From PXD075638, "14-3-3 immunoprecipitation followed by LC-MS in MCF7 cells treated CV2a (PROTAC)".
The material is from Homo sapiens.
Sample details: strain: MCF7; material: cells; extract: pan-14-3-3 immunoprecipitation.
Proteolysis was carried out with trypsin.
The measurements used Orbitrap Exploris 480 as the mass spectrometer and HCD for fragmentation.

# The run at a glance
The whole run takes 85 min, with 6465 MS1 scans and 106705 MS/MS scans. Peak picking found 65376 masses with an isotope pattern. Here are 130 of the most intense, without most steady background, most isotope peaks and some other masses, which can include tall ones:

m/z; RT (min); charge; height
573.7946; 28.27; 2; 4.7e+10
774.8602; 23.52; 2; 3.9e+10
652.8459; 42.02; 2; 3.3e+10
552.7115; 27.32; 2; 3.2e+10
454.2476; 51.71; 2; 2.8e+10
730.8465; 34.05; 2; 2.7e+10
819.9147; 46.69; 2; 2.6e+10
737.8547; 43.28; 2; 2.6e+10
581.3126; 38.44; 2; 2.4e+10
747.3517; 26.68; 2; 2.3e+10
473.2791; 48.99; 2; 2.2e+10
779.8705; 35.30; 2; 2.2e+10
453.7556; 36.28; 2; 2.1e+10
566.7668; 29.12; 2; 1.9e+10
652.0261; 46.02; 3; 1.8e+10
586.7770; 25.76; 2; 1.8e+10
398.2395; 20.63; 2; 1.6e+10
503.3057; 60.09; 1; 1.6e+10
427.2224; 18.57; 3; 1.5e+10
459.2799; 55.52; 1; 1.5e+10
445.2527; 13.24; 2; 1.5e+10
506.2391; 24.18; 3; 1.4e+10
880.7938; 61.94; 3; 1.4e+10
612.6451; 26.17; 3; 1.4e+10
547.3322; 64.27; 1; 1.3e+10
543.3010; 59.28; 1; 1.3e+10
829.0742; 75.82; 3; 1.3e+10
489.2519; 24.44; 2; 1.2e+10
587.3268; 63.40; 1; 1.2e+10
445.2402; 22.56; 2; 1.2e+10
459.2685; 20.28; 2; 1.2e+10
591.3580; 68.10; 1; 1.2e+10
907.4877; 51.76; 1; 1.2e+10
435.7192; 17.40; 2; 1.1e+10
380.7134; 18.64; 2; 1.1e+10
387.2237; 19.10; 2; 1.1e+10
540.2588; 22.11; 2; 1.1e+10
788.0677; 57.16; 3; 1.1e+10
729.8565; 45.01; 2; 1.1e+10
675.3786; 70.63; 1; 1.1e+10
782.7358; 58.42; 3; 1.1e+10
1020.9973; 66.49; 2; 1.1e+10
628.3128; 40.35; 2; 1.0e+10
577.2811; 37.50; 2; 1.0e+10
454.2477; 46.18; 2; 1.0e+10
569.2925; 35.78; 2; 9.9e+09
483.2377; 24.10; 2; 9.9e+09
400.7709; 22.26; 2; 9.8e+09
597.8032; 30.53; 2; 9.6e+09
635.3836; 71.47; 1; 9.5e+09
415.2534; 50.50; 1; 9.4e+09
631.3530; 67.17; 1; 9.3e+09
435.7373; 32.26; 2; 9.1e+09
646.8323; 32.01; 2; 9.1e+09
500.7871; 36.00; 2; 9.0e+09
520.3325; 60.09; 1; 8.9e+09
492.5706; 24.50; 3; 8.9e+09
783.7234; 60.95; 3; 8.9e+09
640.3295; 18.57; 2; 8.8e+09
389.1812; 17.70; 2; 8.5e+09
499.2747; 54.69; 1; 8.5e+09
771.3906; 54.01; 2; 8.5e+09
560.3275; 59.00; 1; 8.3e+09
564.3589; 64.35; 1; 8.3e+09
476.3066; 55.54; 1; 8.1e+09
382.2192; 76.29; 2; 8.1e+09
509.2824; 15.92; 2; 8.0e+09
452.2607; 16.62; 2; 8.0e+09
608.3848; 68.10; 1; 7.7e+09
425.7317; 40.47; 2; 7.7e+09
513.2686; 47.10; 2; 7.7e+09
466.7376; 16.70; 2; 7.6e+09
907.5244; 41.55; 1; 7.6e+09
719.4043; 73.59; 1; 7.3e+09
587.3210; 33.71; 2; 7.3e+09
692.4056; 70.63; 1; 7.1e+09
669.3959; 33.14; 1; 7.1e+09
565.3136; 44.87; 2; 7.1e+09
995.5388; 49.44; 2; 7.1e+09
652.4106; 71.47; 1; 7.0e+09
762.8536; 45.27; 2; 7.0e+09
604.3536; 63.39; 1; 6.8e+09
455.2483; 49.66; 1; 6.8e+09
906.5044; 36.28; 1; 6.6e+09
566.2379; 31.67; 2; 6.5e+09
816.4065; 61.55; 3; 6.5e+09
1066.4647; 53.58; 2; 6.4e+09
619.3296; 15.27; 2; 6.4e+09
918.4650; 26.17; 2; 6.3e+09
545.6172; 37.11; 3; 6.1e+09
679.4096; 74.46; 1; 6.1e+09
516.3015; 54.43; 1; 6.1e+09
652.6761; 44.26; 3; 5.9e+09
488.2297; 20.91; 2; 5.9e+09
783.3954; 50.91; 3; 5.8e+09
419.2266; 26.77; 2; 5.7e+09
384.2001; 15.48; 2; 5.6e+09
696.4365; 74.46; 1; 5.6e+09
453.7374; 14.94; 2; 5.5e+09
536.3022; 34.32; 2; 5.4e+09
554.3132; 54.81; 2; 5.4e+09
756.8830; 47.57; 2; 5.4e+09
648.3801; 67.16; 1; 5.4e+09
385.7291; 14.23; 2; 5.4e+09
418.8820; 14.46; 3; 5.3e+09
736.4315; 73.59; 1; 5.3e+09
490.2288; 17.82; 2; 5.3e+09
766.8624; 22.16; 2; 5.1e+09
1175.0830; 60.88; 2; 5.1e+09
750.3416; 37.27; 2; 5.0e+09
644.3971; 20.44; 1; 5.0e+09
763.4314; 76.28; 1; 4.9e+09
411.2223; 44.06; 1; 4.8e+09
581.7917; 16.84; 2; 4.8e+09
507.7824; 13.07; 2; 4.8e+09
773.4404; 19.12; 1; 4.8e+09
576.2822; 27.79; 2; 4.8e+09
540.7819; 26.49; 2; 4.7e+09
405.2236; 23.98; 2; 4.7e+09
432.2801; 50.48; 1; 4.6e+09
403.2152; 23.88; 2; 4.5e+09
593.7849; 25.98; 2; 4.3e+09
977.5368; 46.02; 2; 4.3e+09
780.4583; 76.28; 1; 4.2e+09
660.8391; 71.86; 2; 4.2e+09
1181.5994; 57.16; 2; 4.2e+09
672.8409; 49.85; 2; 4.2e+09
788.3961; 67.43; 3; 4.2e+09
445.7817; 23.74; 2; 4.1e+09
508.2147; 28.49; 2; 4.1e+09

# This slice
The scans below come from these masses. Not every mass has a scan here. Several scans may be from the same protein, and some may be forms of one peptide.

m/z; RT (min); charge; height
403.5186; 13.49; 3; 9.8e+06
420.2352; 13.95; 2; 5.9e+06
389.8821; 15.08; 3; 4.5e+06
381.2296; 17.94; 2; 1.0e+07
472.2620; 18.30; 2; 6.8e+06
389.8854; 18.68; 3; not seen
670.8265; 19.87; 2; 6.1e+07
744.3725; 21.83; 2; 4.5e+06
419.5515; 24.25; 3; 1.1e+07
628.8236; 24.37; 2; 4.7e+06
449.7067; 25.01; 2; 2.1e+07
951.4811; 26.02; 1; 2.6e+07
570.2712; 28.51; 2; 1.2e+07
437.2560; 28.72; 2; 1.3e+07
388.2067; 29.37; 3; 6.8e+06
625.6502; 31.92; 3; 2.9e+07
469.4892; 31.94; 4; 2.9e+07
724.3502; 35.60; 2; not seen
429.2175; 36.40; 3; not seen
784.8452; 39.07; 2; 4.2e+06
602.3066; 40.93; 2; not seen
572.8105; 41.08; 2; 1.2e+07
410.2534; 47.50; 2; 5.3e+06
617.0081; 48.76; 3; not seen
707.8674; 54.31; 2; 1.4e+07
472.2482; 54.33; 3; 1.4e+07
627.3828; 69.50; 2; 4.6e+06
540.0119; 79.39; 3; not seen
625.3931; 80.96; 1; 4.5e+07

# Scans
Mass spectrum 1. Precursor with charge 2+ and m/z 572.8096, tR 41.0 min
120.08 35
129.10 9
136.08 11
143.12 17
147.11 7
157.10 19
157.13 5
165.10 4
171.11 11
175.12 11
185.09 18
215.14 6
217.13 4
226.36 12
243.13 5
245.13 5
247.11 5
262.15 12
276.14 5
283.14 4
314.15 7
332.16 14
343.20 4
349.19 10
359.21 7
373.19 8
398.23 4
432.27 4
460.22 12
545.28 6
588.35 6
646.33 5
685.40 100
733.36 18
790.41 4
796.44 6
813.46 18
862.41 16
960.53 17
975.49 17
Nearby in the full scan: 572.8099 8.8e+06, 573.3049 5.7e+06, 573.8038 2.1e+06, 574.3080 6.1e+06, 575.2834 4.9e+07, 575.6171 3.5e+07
Assignments:
- immonium F, 120.08
- internal LG-CO, 143.12
- a2, 157.10
- internal LG, 171.11
- y1, 175.12
- b2, 185.09
- internal PF-CO, 217.13
- internal PF, 245.13
- y2, 262.15
- internal FQ, 276.14
- b3-H2O, 314.15
- b3, 332.16
- y7²⁺, 343.20
- internal PFQ, 373.19
- y8-H2O²⁺, 398.23
- b4, 460.22
- y6, 588.35
- y7, 685.40
- y8-NH3, 796.44
- y8, 813.46
- y9, 960.53
Proposed peptide: SPFQPGVLGSR
ID confidence: confident
Source protein: Uncharacterized protein KIAA1671 (KIAA1671, Q9BY89)

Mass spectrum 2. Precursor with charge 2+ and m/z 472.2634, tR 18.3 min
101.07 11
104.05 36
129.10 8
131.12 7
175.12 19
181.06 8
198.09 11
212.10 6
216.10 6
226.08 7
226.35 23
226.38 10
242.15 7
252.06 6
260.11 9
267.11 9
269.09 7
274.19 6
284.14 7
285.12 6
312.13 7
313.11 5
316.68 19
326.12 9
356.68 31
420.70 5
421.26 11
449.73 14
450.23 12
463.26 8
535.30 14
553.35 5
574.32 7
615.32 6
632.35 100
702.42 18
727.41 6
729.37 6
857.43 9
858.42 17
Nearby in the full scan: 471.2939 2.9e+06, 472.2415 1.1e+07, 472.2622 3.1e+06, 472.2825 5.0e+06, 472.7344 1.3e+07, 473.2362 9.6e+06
Assignments:
- a1, 101.07
- y1-H2O, 129.10
- precursor-H2O²⁺, 463.26
- y5, 574.32
Proposed peptide: QQIALQDK
ID confidence: tentative
Source protein: UV radiation resistance-associated gene protein (UVRAG, Q9P2Y5), if the peptide is right

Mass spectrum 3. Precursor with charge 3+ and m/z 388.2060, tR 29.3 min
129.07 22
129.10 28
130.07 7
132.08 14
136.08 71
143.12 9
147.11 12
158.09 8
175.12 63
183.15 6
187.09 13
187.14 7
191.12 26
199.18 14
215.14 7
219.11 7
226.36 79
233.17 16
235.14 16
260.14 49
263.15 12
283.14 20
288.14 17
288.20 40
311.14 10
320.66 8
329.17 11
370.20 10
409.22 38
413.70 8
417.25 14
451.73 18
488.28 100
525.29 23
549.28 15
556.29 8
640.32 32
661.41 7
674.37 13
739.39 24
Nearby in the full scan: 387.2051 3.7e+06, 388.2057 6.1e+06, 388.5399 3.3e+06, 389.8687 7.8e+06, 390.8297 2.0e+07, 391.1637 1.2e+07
Assignments:
- immonium Y, 136.08
- y1-NH3, 158.09
- y1, 175.12
- a2, 233.17
- y4²⁺, 263.15
- y5²⁺, 320.66
- y6²⁺, 370.20
- y7²⁺, 451.73
- y4, 525.29
- y5, 640.32
- y6, 739.39
Proposed peptide: IFYVDHVNR
ID confidence: confident
Source protein: E3 ubiquitin-protein ligase HECW2 (HECW2, Q9P2P5)

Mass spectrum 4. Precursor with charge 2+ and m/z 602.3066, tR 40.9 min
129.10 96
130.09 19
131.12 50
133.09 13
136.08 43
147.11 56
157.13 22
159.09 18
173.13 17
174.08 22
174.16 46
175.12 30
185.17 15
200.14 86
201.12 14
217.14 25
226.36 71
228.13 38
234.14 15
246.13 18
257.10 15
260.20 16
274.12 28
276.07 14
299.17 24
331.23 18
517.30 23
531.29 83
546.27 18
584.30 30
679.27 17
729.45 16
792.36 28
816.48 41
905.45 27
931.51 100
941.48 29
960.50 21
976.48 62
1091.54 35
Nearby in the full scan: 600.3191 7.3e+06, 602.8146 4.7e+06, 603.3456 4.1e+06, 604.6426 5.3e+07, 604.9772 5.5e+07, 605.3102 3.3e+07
Assignments:
- y1-H2O, 129.10
- y1-NH3, 130.09
- y1, 147.11
- a2, 200.14
- b2, 228.13
- b3, 299.17
- y5, 679.27
- y6, 792.36
- y7, 905.45
- y8, 976.48
Proposed peptide: NIALLDEQC[Carbamidomethyl]K
ID confidence: confident
Source protein: FYVE, RhoGEF and PH domain-containing protein 6 (FGD6, Q6ZV73)

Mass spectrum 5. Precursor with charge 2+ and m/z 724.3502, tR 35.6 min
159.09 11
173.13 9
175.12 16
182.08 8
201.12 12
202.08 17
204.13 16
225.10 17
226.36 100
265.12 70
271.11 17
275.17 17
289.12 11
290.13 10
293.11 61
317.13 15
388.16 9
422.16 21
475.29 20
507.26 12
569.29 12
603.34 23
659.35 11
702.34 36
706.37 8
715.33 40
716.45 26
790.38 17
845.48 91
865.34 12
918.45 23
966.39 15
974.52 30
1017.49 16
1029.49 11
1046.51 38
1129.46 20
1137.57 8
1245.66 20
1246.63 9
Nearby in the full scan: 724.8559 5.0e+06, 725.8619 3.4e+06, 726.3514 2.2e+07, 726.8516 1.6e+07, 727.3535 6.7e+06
Assignments:
- y1, 175.12
- b2, 202.08
- b3-H2O, 271.11
- b3, 289.12
- internal QQM, 388.16
- y5, 659.35
- y6, 790.38
- y7, 918.45
- y8-NH3, 1029.49
- y8, 1046.51
- y10, 1246.63
Proposed peptide: SNSIQQMEQLNR
ID confidence: confident
Source protein: E3 ubiquitin-protein ligase HECW2 (HECW2, Q9P2P5)

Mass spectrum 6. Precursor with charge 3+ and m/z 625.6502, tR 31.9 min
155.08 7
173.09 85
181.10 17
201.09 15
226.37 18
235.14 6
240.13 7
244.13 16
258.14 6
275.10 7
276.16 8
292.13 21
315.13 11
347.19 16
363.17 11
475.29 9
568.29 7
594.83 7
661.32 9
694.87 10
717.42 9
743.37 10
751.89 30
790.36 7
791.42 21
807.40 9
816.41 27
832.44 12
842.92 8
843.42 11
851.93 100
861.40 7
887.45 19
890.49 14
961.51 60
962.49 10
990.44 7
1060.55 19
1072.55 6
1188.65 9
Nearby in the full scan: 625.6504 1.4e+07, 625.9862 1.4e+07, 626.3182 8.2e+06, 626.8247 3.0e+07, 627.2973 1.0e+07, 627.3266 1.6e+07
Assignments:
- b2-H2O, 155.08
- b2, 173.09
- internal AE, 201.09
- b3, 244.13
- y2-H2O, 258.14
- y2, 276.16
- internal AEN, 315.13
- y3, 347.19
- y4, 475.29
- y15³⁺, 568.29
- y10²⁺, 594.83
- y12²⁺, 694.87
- y6, 717.42
- y13-NH3²⁺, 743.37
- y13²⁺, 751.89
- y14-H2O²⁺, 807.40
- y14²⁺, 816.41
- y7, 832.44
- y15-H2O²⁺, 842.92
- y15-NH3²⁺, 843.42
- y15²⁺, 851.93
- y16²⁺, 887.45
- y9, 1060.55
- y10, 1188.65
Proposed peptide: TAAENAEKVEDELKAEK
ID confidence: confident
Source protein: Leucine-rich repeat flightless-interacting protein 2 (LRRFIP2, Q9Y608)
Probable co-eluting peptide: EMEAELEDER/2 at m/z 625.77, with y5 661.32, y6 790.36, y7 861.40, y8 990.44

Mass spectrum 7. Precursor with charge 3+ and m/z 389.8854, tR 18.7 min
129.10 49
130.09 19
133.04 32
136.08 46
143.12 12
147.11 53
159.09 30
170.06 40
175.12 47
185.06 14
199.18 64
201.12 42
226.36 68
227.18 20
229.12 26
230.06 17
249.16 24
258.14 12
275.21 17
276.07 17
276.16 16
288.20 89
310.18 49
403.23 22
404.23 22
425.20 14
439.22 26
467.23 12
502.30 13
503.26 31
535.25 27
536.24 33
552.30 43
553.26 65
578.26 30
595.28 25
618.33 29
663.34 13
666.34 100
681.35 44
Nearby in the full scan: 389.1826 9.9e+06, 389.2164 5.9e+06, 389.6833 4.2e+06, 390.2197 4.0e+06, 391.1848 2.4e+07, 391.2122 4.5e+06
Assignments:
- immonium Y, 136.08
- y1, 175.12
- y2, 288.20
- y4, 502.30
- b5, 666.34
Proposed peptide: ELYLFDVLR
ID confidence: tentative
Other contenders: EAIHSQLLEK, doubtful
Source protein: Asparagine synthetase [glutamine-hydrolyzing] (ASNS, P08243), if the peptide is right

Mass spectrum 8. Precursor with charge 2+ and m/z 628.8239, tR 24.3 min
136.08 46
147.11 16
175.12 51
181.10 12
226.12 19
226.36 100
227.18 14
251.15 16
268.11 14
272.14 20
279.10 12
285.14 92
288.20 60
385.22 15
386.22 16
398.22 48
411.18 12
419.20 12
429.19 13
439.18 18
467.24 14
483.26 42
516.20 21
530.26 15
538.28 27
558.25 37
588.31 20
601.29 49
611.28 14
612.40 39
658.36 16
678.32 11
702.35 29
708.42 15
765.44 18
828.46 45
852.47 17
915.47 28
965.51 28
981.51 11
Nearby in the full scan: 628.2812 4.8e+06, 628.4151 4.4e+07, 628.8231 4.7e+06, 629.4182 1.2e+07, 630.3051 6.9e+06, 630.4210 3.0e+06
Assignments:
- immonium Y, 136.08
- y1, 175.12
- y2, 288.20
- y3-H2O, 385.22
- y7²⁺, 386.22
- b3-H2O, 411.18
- b8-NH3²⁺, 419.20
- b3, 429.19
- y9²⁺, 483.26
- y10-H2O²⁺, 538.28
- y6, 658.36
- y8, 828.46
- y9, 965.51
Proposed peptide: YQHGLGTPDLR
ID confidence: confident
Source protein: UV radiation resistance-associated gene protein (UVRAG, Q9P2Y5)

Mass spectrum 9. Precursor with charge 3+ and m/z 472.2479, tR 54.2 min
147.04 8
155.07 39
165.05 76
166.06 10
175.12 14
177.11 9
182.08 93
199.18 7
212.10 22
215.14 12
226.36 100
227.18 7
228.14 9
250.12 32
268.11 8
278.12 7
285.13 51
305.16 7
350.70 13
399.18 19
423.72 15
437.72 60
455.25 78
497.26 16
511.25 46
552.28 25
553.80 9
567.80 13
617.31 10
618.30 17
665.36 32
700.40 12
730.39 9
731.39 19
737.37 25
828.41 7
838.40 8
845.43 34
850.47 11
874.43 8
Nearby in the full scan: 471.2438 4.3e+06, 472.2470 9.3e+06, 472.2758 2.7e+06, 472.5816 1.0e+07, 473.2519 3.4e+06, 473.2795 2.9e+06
Assignments:
- y1, 182.08
- b2, 285.13
- b3, 399.18
- b7²⁺, 437.72
- b8²⁺, 511.25
- b9²⁺, 567.80
- b6, 737.37
- b7, 874.43
Proposed peptide: FHNPQIHFLVY
ID confidence: confident
Source protein: Cadherin-1 (CDH1, P12830)

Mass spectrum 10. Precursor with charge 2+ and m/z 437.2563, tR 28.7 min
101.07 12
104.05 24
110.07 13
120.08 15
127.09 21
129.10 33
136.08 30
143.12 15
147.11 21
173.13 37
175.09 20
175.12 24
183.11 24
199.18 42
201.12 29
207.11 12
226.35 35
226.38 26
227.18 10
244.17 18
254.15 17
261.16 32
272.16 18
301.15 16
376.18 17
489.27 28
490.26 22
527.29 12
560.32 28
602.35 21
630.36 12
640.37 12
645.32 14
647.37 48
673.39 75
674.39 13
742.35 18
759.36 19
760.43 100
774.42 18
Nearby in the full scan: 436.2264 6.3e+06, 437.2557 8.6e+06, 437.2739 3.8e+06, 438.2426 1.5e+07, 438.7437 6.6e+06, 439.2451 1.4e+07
Assignments:
- y1-H2O, 129.10
- y1, 147.11
- a2, 173.13
- b2-H2O, 183.11
- internal LL-CO, 199.18
- b2, 201.12
- internal LL, 227.18
- a3, 244.17
- b3-H2O, 254.15
- y2, 261.16
- b3, 272.16
- y3, 376.18
- y4, 489.27
- y5, 602.35
- y6, 673.39
- y7, 760.43
Proposed peptide: ISALLDNK
ID confidence: confident
Source protein: Protein phosphatase 1 regulatory subunit 12B (PPP1R12B, O60237)

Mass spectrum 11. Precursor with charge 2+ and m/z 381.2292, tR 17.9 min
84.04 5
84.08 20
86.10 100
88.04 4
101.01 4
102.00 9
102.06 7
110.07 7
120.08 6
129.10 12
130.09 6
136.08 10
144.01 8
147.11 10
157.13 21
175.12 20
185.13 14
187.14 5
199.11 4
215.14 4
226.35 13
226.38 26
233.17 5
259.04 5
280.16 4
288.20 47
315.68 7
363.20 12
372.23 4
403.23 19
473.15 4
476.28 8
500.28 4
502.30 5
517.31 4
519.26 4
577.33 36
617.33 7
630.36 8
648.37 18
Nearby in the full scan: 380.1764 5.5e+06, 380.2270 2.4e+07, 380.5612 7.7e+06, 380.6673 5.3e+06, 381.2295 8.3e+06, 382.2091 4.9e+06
Assignments:
- immonium L/I, 86.10
- a2, 157.13
- y1, 175.12
- b2, 185.13
- internal TL-CO, 187.14
- internal TL, 215.14
- y5-H2O²⁺, 280.16
- y6-H2O²⁺, 315.68
- y3, 363.20
- y4, 476.28
- y5, 577.33
- y6-H2O, 630.36
- y6, 648.37
Proposed peptide: LATLTSR
ID confidence: confident
Source protein: Protein phosphatase 1 regulatory subunit 12B (PPP1R12B, O60237)

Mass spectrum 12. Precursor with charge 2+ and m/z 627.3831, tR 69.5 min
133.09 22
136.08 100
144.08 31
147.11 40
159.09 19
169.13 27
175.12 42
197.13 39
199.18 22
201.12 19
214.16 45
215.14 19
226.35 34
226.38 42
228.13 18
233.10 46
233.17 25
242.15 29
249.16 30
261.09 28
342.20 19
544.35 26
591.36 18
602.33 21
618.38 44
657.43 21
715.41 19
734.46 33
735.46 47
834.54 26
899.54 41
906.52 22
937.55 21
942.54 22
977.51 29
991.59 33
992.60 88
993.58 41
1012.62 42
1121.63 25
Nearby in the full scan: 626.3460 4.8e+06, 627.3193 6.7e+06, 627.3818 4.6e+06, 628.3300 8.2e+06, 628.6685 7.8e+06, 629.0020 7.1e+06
Assignments:
- y1, 147.11
- a2, 214.16
- b2, 242.15
- y5, 544.35
- precursor-H2O²⁺, 618.38
- y6, 657.43
- y8, 899.54
- b8, 937.55
- y9, 1012.62
Proposed peptide: QLLNQILNAVK
ID confidence: confident
Source protein: Brefeldin A-inhibited guanine nucleotide-exchange protein 3 (ARFGEF3, Q5TH69)

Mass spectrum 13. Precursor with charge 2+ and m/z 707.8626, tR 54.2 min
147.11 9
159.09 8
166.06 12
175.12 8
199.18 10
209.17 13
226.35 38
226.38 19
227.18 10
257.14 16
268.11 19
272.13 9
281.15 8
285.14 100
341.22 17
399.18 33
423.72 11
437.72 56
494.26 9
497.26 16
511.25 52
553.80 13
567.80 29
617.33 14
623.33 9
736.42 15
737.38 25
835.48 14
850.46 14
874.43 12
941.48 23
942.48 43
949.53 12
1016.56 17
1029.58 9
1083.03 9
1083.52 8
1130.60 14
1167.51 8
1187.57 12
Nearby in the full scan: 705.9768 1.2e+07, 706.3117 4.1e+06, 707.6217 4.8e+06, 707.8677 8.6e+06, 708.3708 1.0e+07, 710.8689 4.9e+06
Same neutral mass as scan 9, in a different charge state and at about the same time. Recurring here: that scan's b2, b3, b6, b7, b7²⁺, b8²⁺ and b9²⁺.
Assignments:
- a2, 257.14
- y2, 281.15
- b2, 285.14
- b3, 399.18
- b7²⁺, 437.72
- b8²⁺, 511.25
- b9²⁺, 567.80
- b10²⁺, 617.33
- internal PQIHF, 623.33
- internal PQIHFL, 736.42
- b6, 737.38
- b7, 874.43
- y8, 1016.56
- y9, 1130.60
Proposed peptide: FHNPQIHFLVY
ID confidence: fairly confident
Source protein: Cadherin-1 (CDH1, P12830)

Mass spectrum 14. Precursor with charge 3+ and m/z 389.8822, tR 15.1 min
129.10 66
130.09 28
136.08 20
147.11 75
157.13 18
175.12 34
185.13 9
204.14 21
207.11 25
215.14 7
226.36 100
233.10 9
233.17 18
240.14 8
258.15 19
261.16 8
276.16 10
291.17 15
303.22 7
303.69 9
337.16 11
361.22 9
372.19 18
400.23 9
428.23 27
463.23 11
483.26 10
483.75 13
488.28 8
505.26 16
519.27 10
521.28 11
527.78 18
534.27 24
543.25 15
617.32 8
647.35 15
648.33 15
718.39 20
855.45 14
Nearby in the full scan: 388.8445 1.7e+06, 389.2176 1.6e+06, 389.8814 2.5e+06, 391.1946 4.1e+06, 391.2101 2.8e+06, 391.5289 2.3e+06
Assignments:
- y1-H2O, 129.10
- y1-NH3, 130.09
- y1, 147.11
- a2, 157.13
- b2, 185.13
- y2-NH3, 258.15
- internal AQH, 337.16
- y8²⁺, 428.23
- y4, 463.23
- y9-NH3²⁺, 483.75
- b5, 521.28
- y10²⁺, 527.78
- y5, 534.27
- y6, 647.35
- y7, 718.39
- y8, 855.45
Proposed peptide: LAQHALAGMQK
ID confidence: confident
Source protein: Brefeldin A-inhibited guanine nucleotide-exchange protein 3 (ARFGEF3, Q5TH69)

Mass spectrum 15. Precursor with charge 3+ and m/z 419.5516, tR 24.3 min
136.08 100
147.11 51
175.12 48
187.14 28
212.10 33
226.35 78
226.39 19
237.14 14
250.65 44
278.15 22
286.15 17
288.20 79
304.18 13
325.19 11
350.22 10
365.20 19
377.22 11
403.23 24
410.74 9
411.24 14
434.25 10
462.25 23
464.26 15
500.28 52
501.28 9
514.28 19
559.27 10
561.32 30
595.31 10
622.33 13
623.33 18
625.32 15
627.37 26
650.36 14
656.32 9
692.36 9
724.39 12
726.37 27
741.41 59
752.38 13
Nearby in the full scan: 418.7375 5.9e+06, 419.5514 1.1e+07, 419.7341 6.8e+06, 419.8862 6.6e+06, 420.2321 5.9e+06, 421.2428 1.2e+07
Assignments:
- immonium Y, 136.08
- y1, 175.12
- y4²⁺, 250.65
- y2, 288.20
- y10³⁺, 365.20
- y3, 403.23
- y4, 500.28
- b6, 656.32
Proposed peptide: YQHGLGTPDLR
ID confidence: confident
Source protein: UV radiation resistance-associated gene protein (UVRAG, Q9P2Y5)

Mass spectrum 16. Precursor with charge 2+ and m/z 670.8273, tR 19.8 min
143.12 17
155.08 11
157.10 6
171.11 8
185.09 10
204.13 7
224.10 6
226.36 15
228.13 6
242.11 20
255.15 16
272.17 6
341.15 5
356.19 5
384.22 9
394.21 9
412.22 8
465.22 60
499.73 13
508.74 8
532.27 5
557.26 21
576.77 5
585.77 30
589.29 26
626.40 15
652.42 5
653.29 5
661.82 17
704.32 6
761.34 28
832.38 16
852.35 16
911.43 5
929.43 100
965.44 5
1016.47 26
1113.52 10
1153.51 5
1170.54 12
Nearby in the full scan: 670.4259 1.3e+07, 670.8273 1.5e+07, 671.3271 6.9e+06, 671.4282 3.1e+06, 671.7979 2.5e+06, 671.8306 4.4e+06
Assignments:
- a2, 143.12
- internal GP, 155.08
- internal PS-CO, 157.10
- b2, 171.11
- internal PS, 185.09
- y2, 204.13
- internal GPS-H2O, 224.10
- b3, 228.13
- internal GPS, 242.11
- internal PAGD, 341.15
- a5, 384.22
- b5-H2O, 394.21
- b5, 412.22
- y11²⁺, 465.22
- y12-H2O²⁺, 499.73
- y12²⁺, 508.74
- y6, 532.27
- y13²⁺, 557.26
- y14-H2O²⁺, 576.77
- y14²⁺, 585.77
- y7, 589.29
- precursor-H2O²⁺, 661.82
- y8, 704.32
- y9, 761.34
- y10, 832.38
- y11-H2O, 911.43
- y11, 929.43
- y12, 1016.47
- y13, 1113.52
- y14-NH3, 1153.51
- y14, 1170.54
Proposed peptide: GLGPSPAGDGPSGSGK
ID confidence: confident
Source protein: Bcl2-associated agonist of cell death (BAD, Q92934)

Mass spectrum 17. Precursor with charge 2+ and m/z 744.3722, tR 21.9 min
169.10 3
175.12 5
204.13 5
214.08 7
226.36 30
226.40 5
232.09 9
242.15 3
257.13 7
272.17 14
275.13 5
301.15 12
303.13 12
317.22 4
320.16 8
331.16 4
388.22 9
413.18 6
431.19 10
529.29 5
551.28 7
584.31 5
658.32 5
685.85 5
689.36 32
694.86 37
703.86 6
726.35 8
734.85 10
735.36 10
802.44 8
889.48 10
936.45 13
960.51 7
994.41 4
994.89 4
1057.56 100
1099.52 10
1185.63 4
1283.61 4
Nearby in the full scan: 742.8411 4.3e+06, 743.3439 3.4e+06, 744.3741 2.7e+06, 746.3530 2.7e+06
Assignments:
- internal PA, 169.10
- y1, 175.12
- b3-H2O, 214.08
- b3, 232.09
- internal GAQ, 257.13
- a4, 275.13
- b4, 303.13
- b5-H2O, 413.18
- b5, 431.19
- y10²⁺, 529.29
- y11-H2O²⁺, 584.31
- y6, 689.36
- y7, 802.44
- y8, 889.48
- y9, 960.51
- y10, 1057.56
- y11, 1185.63
Proposed peptide: SSGAQPASLPTTSQR
ID confidence: fairly confident
Source protein: Protein phosphatase 1D (PPM1D, O15297)

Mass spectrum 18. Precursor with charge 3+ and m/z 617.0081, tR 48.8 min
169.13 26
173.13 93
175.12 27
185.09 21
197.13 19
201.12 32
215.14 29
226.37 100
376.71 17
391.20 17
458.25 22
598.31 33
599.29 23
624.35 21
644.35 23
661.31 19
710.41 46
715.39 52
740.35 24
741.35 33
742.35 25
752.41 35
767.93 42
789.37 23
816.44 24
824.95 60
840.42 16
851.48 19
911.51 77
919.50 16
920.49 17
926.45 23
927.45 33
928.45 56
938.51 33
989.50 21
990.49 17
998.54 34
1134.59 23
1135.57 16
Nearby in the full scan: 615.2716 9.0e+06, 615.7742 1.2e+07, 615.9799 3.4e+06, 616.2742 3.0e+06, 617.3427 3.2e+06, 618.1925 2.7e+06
Assignments:
- y1, 175.12
- b6²⁺, 376.71
- y3, 458.25
- b5, 624.35
- y5, 644.35
- y6, 715.39
- b6, 752.41
- b7, 851.48
- y8, 911.51
- b8-H2O, 920.49
- b8, 938.51
- y9, 998.54
Proposed peptide: ERPLQQVSPVASVPWR
ID confidence: confident
Source protein: Uncharacterized protein KIAA1671 (KIAA1671, Q9BY89)

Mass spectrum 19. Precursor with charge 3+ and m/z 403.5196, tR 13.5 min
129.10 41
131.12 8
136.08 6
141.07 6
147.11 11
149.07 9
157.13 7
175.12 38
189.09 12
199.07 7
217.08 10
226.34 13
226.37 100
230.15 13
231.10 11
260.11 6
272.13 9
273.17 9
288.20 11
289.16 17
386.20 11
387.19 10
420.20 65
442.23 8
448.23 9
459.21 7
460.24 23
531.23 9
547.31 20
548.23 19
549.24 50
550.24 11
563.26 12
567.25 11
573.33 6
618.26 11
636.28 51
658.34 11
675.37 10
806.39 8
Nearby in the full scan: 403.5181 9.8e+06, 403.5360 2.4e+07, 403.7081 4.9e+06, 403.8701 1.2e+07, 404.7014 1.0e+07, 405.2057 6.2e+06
Assignments:
- y1, 175.12
- y3, 448.23
- y7-H2O²⁺, 459.21
- y8²⁺, 548.23
- y4, 563.26
- y6, 806.39
Proposed peptide: LC[Carbamidomethyl]EDKDLC[Carbamidomethyl]R
ID confidence: fairly confident
Source protein: Cyclin-Y-like protein 1 (CCNYL1, Q8N7R7)
Probable co-eluting peptide: TKTEISEMNR/3 at m/z 403.54, with b2 230.15, y2 289.16, y3 420.20, b4 460.24, y4 549.24, b5 573.33, y5 636.28

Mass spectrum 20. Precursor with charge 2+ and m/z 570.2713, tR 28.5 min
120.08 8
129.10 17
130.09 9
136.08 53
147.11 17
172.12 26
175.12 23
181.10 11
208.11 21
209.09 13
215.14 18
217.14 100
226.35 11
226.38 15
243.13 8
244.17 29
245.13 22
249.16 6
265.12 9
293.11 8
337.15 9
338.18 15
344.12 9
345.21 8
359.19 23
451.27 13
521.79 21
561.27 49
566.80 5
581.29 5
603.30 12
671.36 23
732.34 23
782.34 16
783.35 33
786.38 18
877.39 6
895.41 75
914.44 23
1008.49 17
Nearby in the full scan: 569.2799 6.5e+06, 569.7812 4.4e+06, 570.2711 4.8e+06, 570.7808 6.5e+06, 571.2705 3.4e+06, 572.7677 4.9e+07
Assignments:
- y1-H2O, 129.10
- y1-NH3, 130.09
- immonium Y, 136.08
- y1, 147.11
- a2, 217.14
- y2, 244.17
- b2, 245.13
- internal YE-CO, 265.12
- internal YE, 293.11
- y3, 345.21
- y5, 603.30
- y6, 732.34
- y7-H2O, 877.39
- y7, 895.41
- y8, 1008.49
Proposed peptide: MLYEEETPK
ID confidence: confident
Source protein: Protein phosphatase 1 regulatory subunit 12B (PPP1R12B, O60237)

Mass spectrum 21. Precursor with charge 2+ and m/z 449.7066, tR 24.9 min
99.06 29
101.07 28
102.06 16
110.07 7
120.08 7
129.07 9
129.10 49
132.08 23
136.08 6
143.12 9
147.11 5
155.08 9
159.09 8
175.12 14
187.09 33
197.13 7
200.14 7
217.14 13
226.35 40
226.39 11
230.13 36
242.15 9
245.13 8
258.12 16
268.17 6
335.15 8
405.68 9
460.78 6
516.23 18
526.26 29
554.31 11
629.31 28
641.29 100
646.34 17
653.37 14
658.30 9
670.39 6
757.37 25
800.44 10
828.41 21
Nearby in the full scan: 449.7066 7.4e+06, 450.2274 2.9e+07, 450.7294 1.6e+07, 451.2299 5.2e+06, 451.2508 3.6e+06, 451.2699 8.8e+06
Assignments:
- immonium Y, 136.08
- immonium W, 159.09
- y1, 175.12
- a2, 230.13
- b2, 258.12
- y6-NH3²⁺, 405.68
- y4, 526.26
- y5, 641.29
Proposed peptide: AWDSTYR
ID confidence: fairly confident
Source protein: Cadherin-1 (CDH1, P12830)

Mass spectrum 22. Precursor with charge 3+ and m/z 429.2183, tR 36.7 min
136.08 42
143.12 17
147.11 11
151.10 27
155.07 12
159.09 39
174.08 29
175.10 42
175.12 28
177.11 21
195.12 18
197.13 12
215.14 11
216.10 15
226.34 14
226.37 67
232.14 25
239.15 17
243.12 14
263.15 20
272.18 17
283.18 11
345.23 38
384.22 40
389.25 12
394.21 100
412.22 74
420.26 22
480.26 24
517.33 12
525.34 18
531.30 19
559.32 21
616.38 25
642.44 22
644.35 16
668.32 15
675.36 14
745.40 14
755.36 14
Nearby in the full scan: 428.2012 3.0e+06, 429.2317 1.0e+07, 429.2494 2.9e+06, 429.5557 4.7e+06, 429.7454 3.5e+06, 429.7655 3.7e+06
Assignments:
- immonium W, 159.09
- y1, 175.12
- y2, 232.14
- y3, 345.23
- b4, 480.26
- y4, 531.30
- b6, 668.32
- y6, 675.36
- b7, 755.36
Proposed peptide: PRPEMGSWLGR
ID confidence: confident
Source protein: Uncharacterized protein KIAA1671 (KIAA1671, Q9BY89)

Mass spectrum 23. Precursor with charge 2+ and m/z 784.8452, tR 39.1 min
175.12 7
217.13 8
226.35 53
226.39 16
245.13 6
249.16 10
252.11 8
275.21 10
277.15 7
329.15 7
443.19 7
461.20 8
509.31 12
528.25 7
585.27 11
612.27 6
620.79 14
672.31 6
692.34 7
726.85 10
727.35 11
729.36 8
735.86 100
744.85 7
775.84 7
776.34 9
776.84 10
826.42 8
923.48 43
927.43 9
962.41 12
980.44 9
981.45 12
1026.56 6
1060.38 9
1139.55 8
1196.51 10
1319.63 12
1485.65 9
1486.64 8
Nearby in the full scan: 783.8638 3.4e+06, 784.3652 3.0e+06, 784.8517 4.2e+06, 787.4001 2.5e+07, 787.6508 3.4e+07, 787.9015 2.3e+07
Assignments:
- y2, 275.21
- y4, 509.31
- precursor-H3PO4²⁺, 735.86
- precursor-H2O²⁺, 775.84
- precursor-NH3²⁺, 776.34
- precursor-NH3²⁺ M+1, 776.84
- b8-H3PO4, 962.41
- b8, 1060.38
- b10-H3PO4, 1196.51
Proposed peptide: RMS[Phospho]DEFVDSFKK
ID confidence: tentative
Source protein: Bcl2-associated agonist of cell death (BAD, Q92934), if the peptide is right

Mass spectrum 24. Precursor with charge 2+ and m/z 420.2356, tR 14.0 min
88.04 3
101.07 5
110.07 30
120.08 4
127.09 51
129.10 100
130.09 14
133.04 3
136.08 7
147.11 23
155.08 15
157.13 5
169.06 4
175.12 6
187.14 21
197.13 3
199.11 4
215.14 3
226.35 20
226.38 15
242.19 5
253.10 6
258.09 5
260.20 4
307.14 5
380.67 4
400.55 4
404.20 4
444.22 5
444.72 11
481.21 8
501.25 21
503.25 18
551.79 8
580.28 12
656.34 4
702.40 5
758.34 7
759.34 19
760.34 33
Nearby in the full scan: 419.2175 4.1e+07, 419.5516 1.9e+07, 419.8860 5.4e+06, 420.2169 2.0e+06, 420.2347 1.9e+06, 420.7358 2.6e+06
Assignments:
- immonium D, 88.04
- immonium H, 110.07
- y1-H2O, 129.10
- y1-NH3, 130.09
- y1, 147.11
- b2, 253.10
- b4, 481.21
- y6, 702.40
Proposed peptide: HDLDLVK
ID confidence: fairly confident
Other contenders: HDLDVLK, doubtful
Source protein: Putative uncharacterized protein MYH16 (MYH16, Q9H6N6)

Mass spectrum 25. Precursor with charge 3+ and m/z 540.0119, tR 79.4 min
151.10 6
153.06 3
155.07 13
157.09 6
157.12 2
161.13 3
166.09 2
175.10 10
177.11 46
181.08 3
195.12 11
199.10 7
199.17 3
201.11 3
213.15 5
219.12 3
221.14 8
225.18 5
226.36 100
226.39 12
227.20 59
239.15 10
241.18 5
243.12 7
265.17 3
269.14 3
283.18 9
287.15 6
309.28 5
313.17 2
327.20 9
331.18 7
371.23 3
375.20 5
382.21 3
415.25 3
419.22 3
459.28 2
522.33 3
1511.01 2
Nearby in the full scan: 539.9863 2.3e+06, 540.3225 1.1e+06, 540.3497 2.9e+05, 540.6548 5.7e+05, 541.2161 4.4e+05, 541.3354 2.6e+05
Assignments: -
Proposed peptide: no confident match

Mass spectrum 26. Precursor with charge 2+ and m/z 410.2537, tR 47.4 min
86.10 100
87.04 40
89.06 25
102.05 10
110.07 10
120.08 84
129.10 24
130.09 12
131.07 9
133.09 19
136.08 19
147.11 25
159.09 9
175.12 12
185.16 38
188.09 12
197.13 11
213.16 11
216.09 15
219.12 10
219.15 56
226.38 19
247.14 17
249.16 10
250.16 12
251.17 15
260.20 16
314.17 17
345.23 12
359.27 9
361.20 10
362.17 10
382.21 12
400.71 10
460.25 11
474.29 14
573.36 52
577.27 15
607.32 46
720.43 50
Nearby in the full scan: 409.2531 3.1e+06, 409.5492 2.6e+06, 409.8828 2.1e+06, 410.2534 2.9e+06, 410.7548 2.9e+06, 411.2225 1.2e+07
Assignments:
- immonium L/I, 86.10
- immonium F, 120.08
- y1-H2O, 129.10
- y1-NH3, 130.09
- y1, 147.11
- internal VL-CO, 185.16
- internal VL, 213.16
- a2, 219.15
- b2, 247.14
- y2, 260.20
- internal VDV, 314.17
- y3, 359.27
- y4, 474.29
- y5, 573.36
- y6, 720.43
Proposed peptide: VFVDVLK
ID confidence: confident
Source protein: FYVE, RhoGEF and PH domain-containing protein 6 (FGD6, Q6ZV73)

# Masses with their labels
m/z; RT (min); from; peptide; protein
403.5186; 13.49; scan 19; LC[Carbamidomethyl]EDKDLC[Carbamidomethyl]R; CCNYL1
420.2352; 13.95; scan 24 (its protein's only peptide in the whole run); HDLDLVK; MYH16 (rests on one peptide)
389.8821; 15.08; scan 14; LAQHALAGMQK; ARFGEF3
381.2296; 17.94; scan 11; LATLTSR; PPP1R12B
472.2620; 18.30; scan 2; QQIALQDK (uncertain); UVRAG, if the peptide is right
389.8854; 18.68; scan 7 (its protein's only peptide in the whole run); ELYLFDVLR (uncertain); ASNS, if the peptide is right (rests on one peptide)
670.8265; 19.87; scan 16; GLGPSPAGDGPSGSGK; BAD
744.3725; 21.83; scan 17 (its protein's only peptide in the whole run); SSGAQPASLPTTSQR; PPM1D (rests on one peptide)
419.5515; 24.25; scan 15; YQHGLGTPDLR; UVRAG
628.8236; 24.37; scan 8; YQHGLGTPDLR; UVRAG
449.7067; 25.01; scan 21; AWDSTYR; CDH1
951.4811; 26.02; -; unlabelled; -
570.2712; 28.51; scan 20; MLYEEETPK; PPP1R12B
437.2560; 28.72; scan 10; ISALLDNK; PPP1R12B
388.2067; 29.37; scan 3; IFYVDHVNR; HECW2
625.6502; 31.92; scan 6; TAAENAEKVEDELKAEK; LRRFIP2
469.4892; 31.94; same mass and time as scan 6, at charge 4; TAAENAEKVEDELKAEK; LRRFIP2
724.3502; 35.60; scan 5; SNSIQQMEQLNR; HECW2
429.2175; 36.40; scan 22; PRPEMGSWLGR; KIAA1671
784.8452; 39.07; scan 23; RMS[Phospho]DEFVDSFKK (only a guess); BAD, if the peptide is right
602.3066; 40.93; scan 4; NIALLDEQC[Carbamidomethyl]K; FGD6
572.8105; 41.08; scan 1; SPFQPGVLGSR; KIAA1671
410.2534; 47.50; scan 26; VFVDVLK; FGD6
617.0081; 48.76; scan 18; ERPLQQVSPVASVPWR; KIAA1671
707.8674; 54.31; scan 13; FHNPQIHFLVY; CDH1
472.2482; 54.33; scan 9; FHNPQIHFLVY; CDH1
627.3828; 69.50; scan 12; QLLNQILNAVK; ARFGEF3
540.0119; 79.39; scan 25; unlabelled; -
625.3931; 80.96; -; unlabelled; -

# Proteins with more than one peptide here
- Scans 1, 18 and 22: 3 peptides of Uncharacterized protein KIAA1671 (KIAA1671, Q9BY89). These scans cover residues 650-660, 1481-1496 and 1760-1770 of its 1806 residues.
- Scans 3 and 5: 2 peptides of E3 ubiquitin-protein ligase HECW2 (HECW2, Q9P2P5). These scans cover residues 823-831 and 850-861 of its 1572 residues.
- Scans 4 and 26: 2 peptides of FYVE, RhoGEF and PH domain-containing protein 6 (FGD6, Q6ZV73). These scans cover residues 885-891 and 976-985 of its 1430 residues.
- Scans 9, 13 and 21: 2 peptides of Cadherin-1 (CDH1, P12830). These scans cover residues 91-108 of its 882 residues.
- Scans 10, 11 and 20: 3 peptides of Protein phosphatase 1 regulatory subunit 12B (PPP1R12B, O60237). These scans cover residues 338-346, 477-484 and 867-873 of its 982 residues.
- Scans 12 and 14: 2 peptides of Brefeldin A-inhibited guanine nucleotide-exchange protein 3 (ARFGEF3, Q5TH69). These scans cover residues 64-74 and 92-102 of its 2177 residues.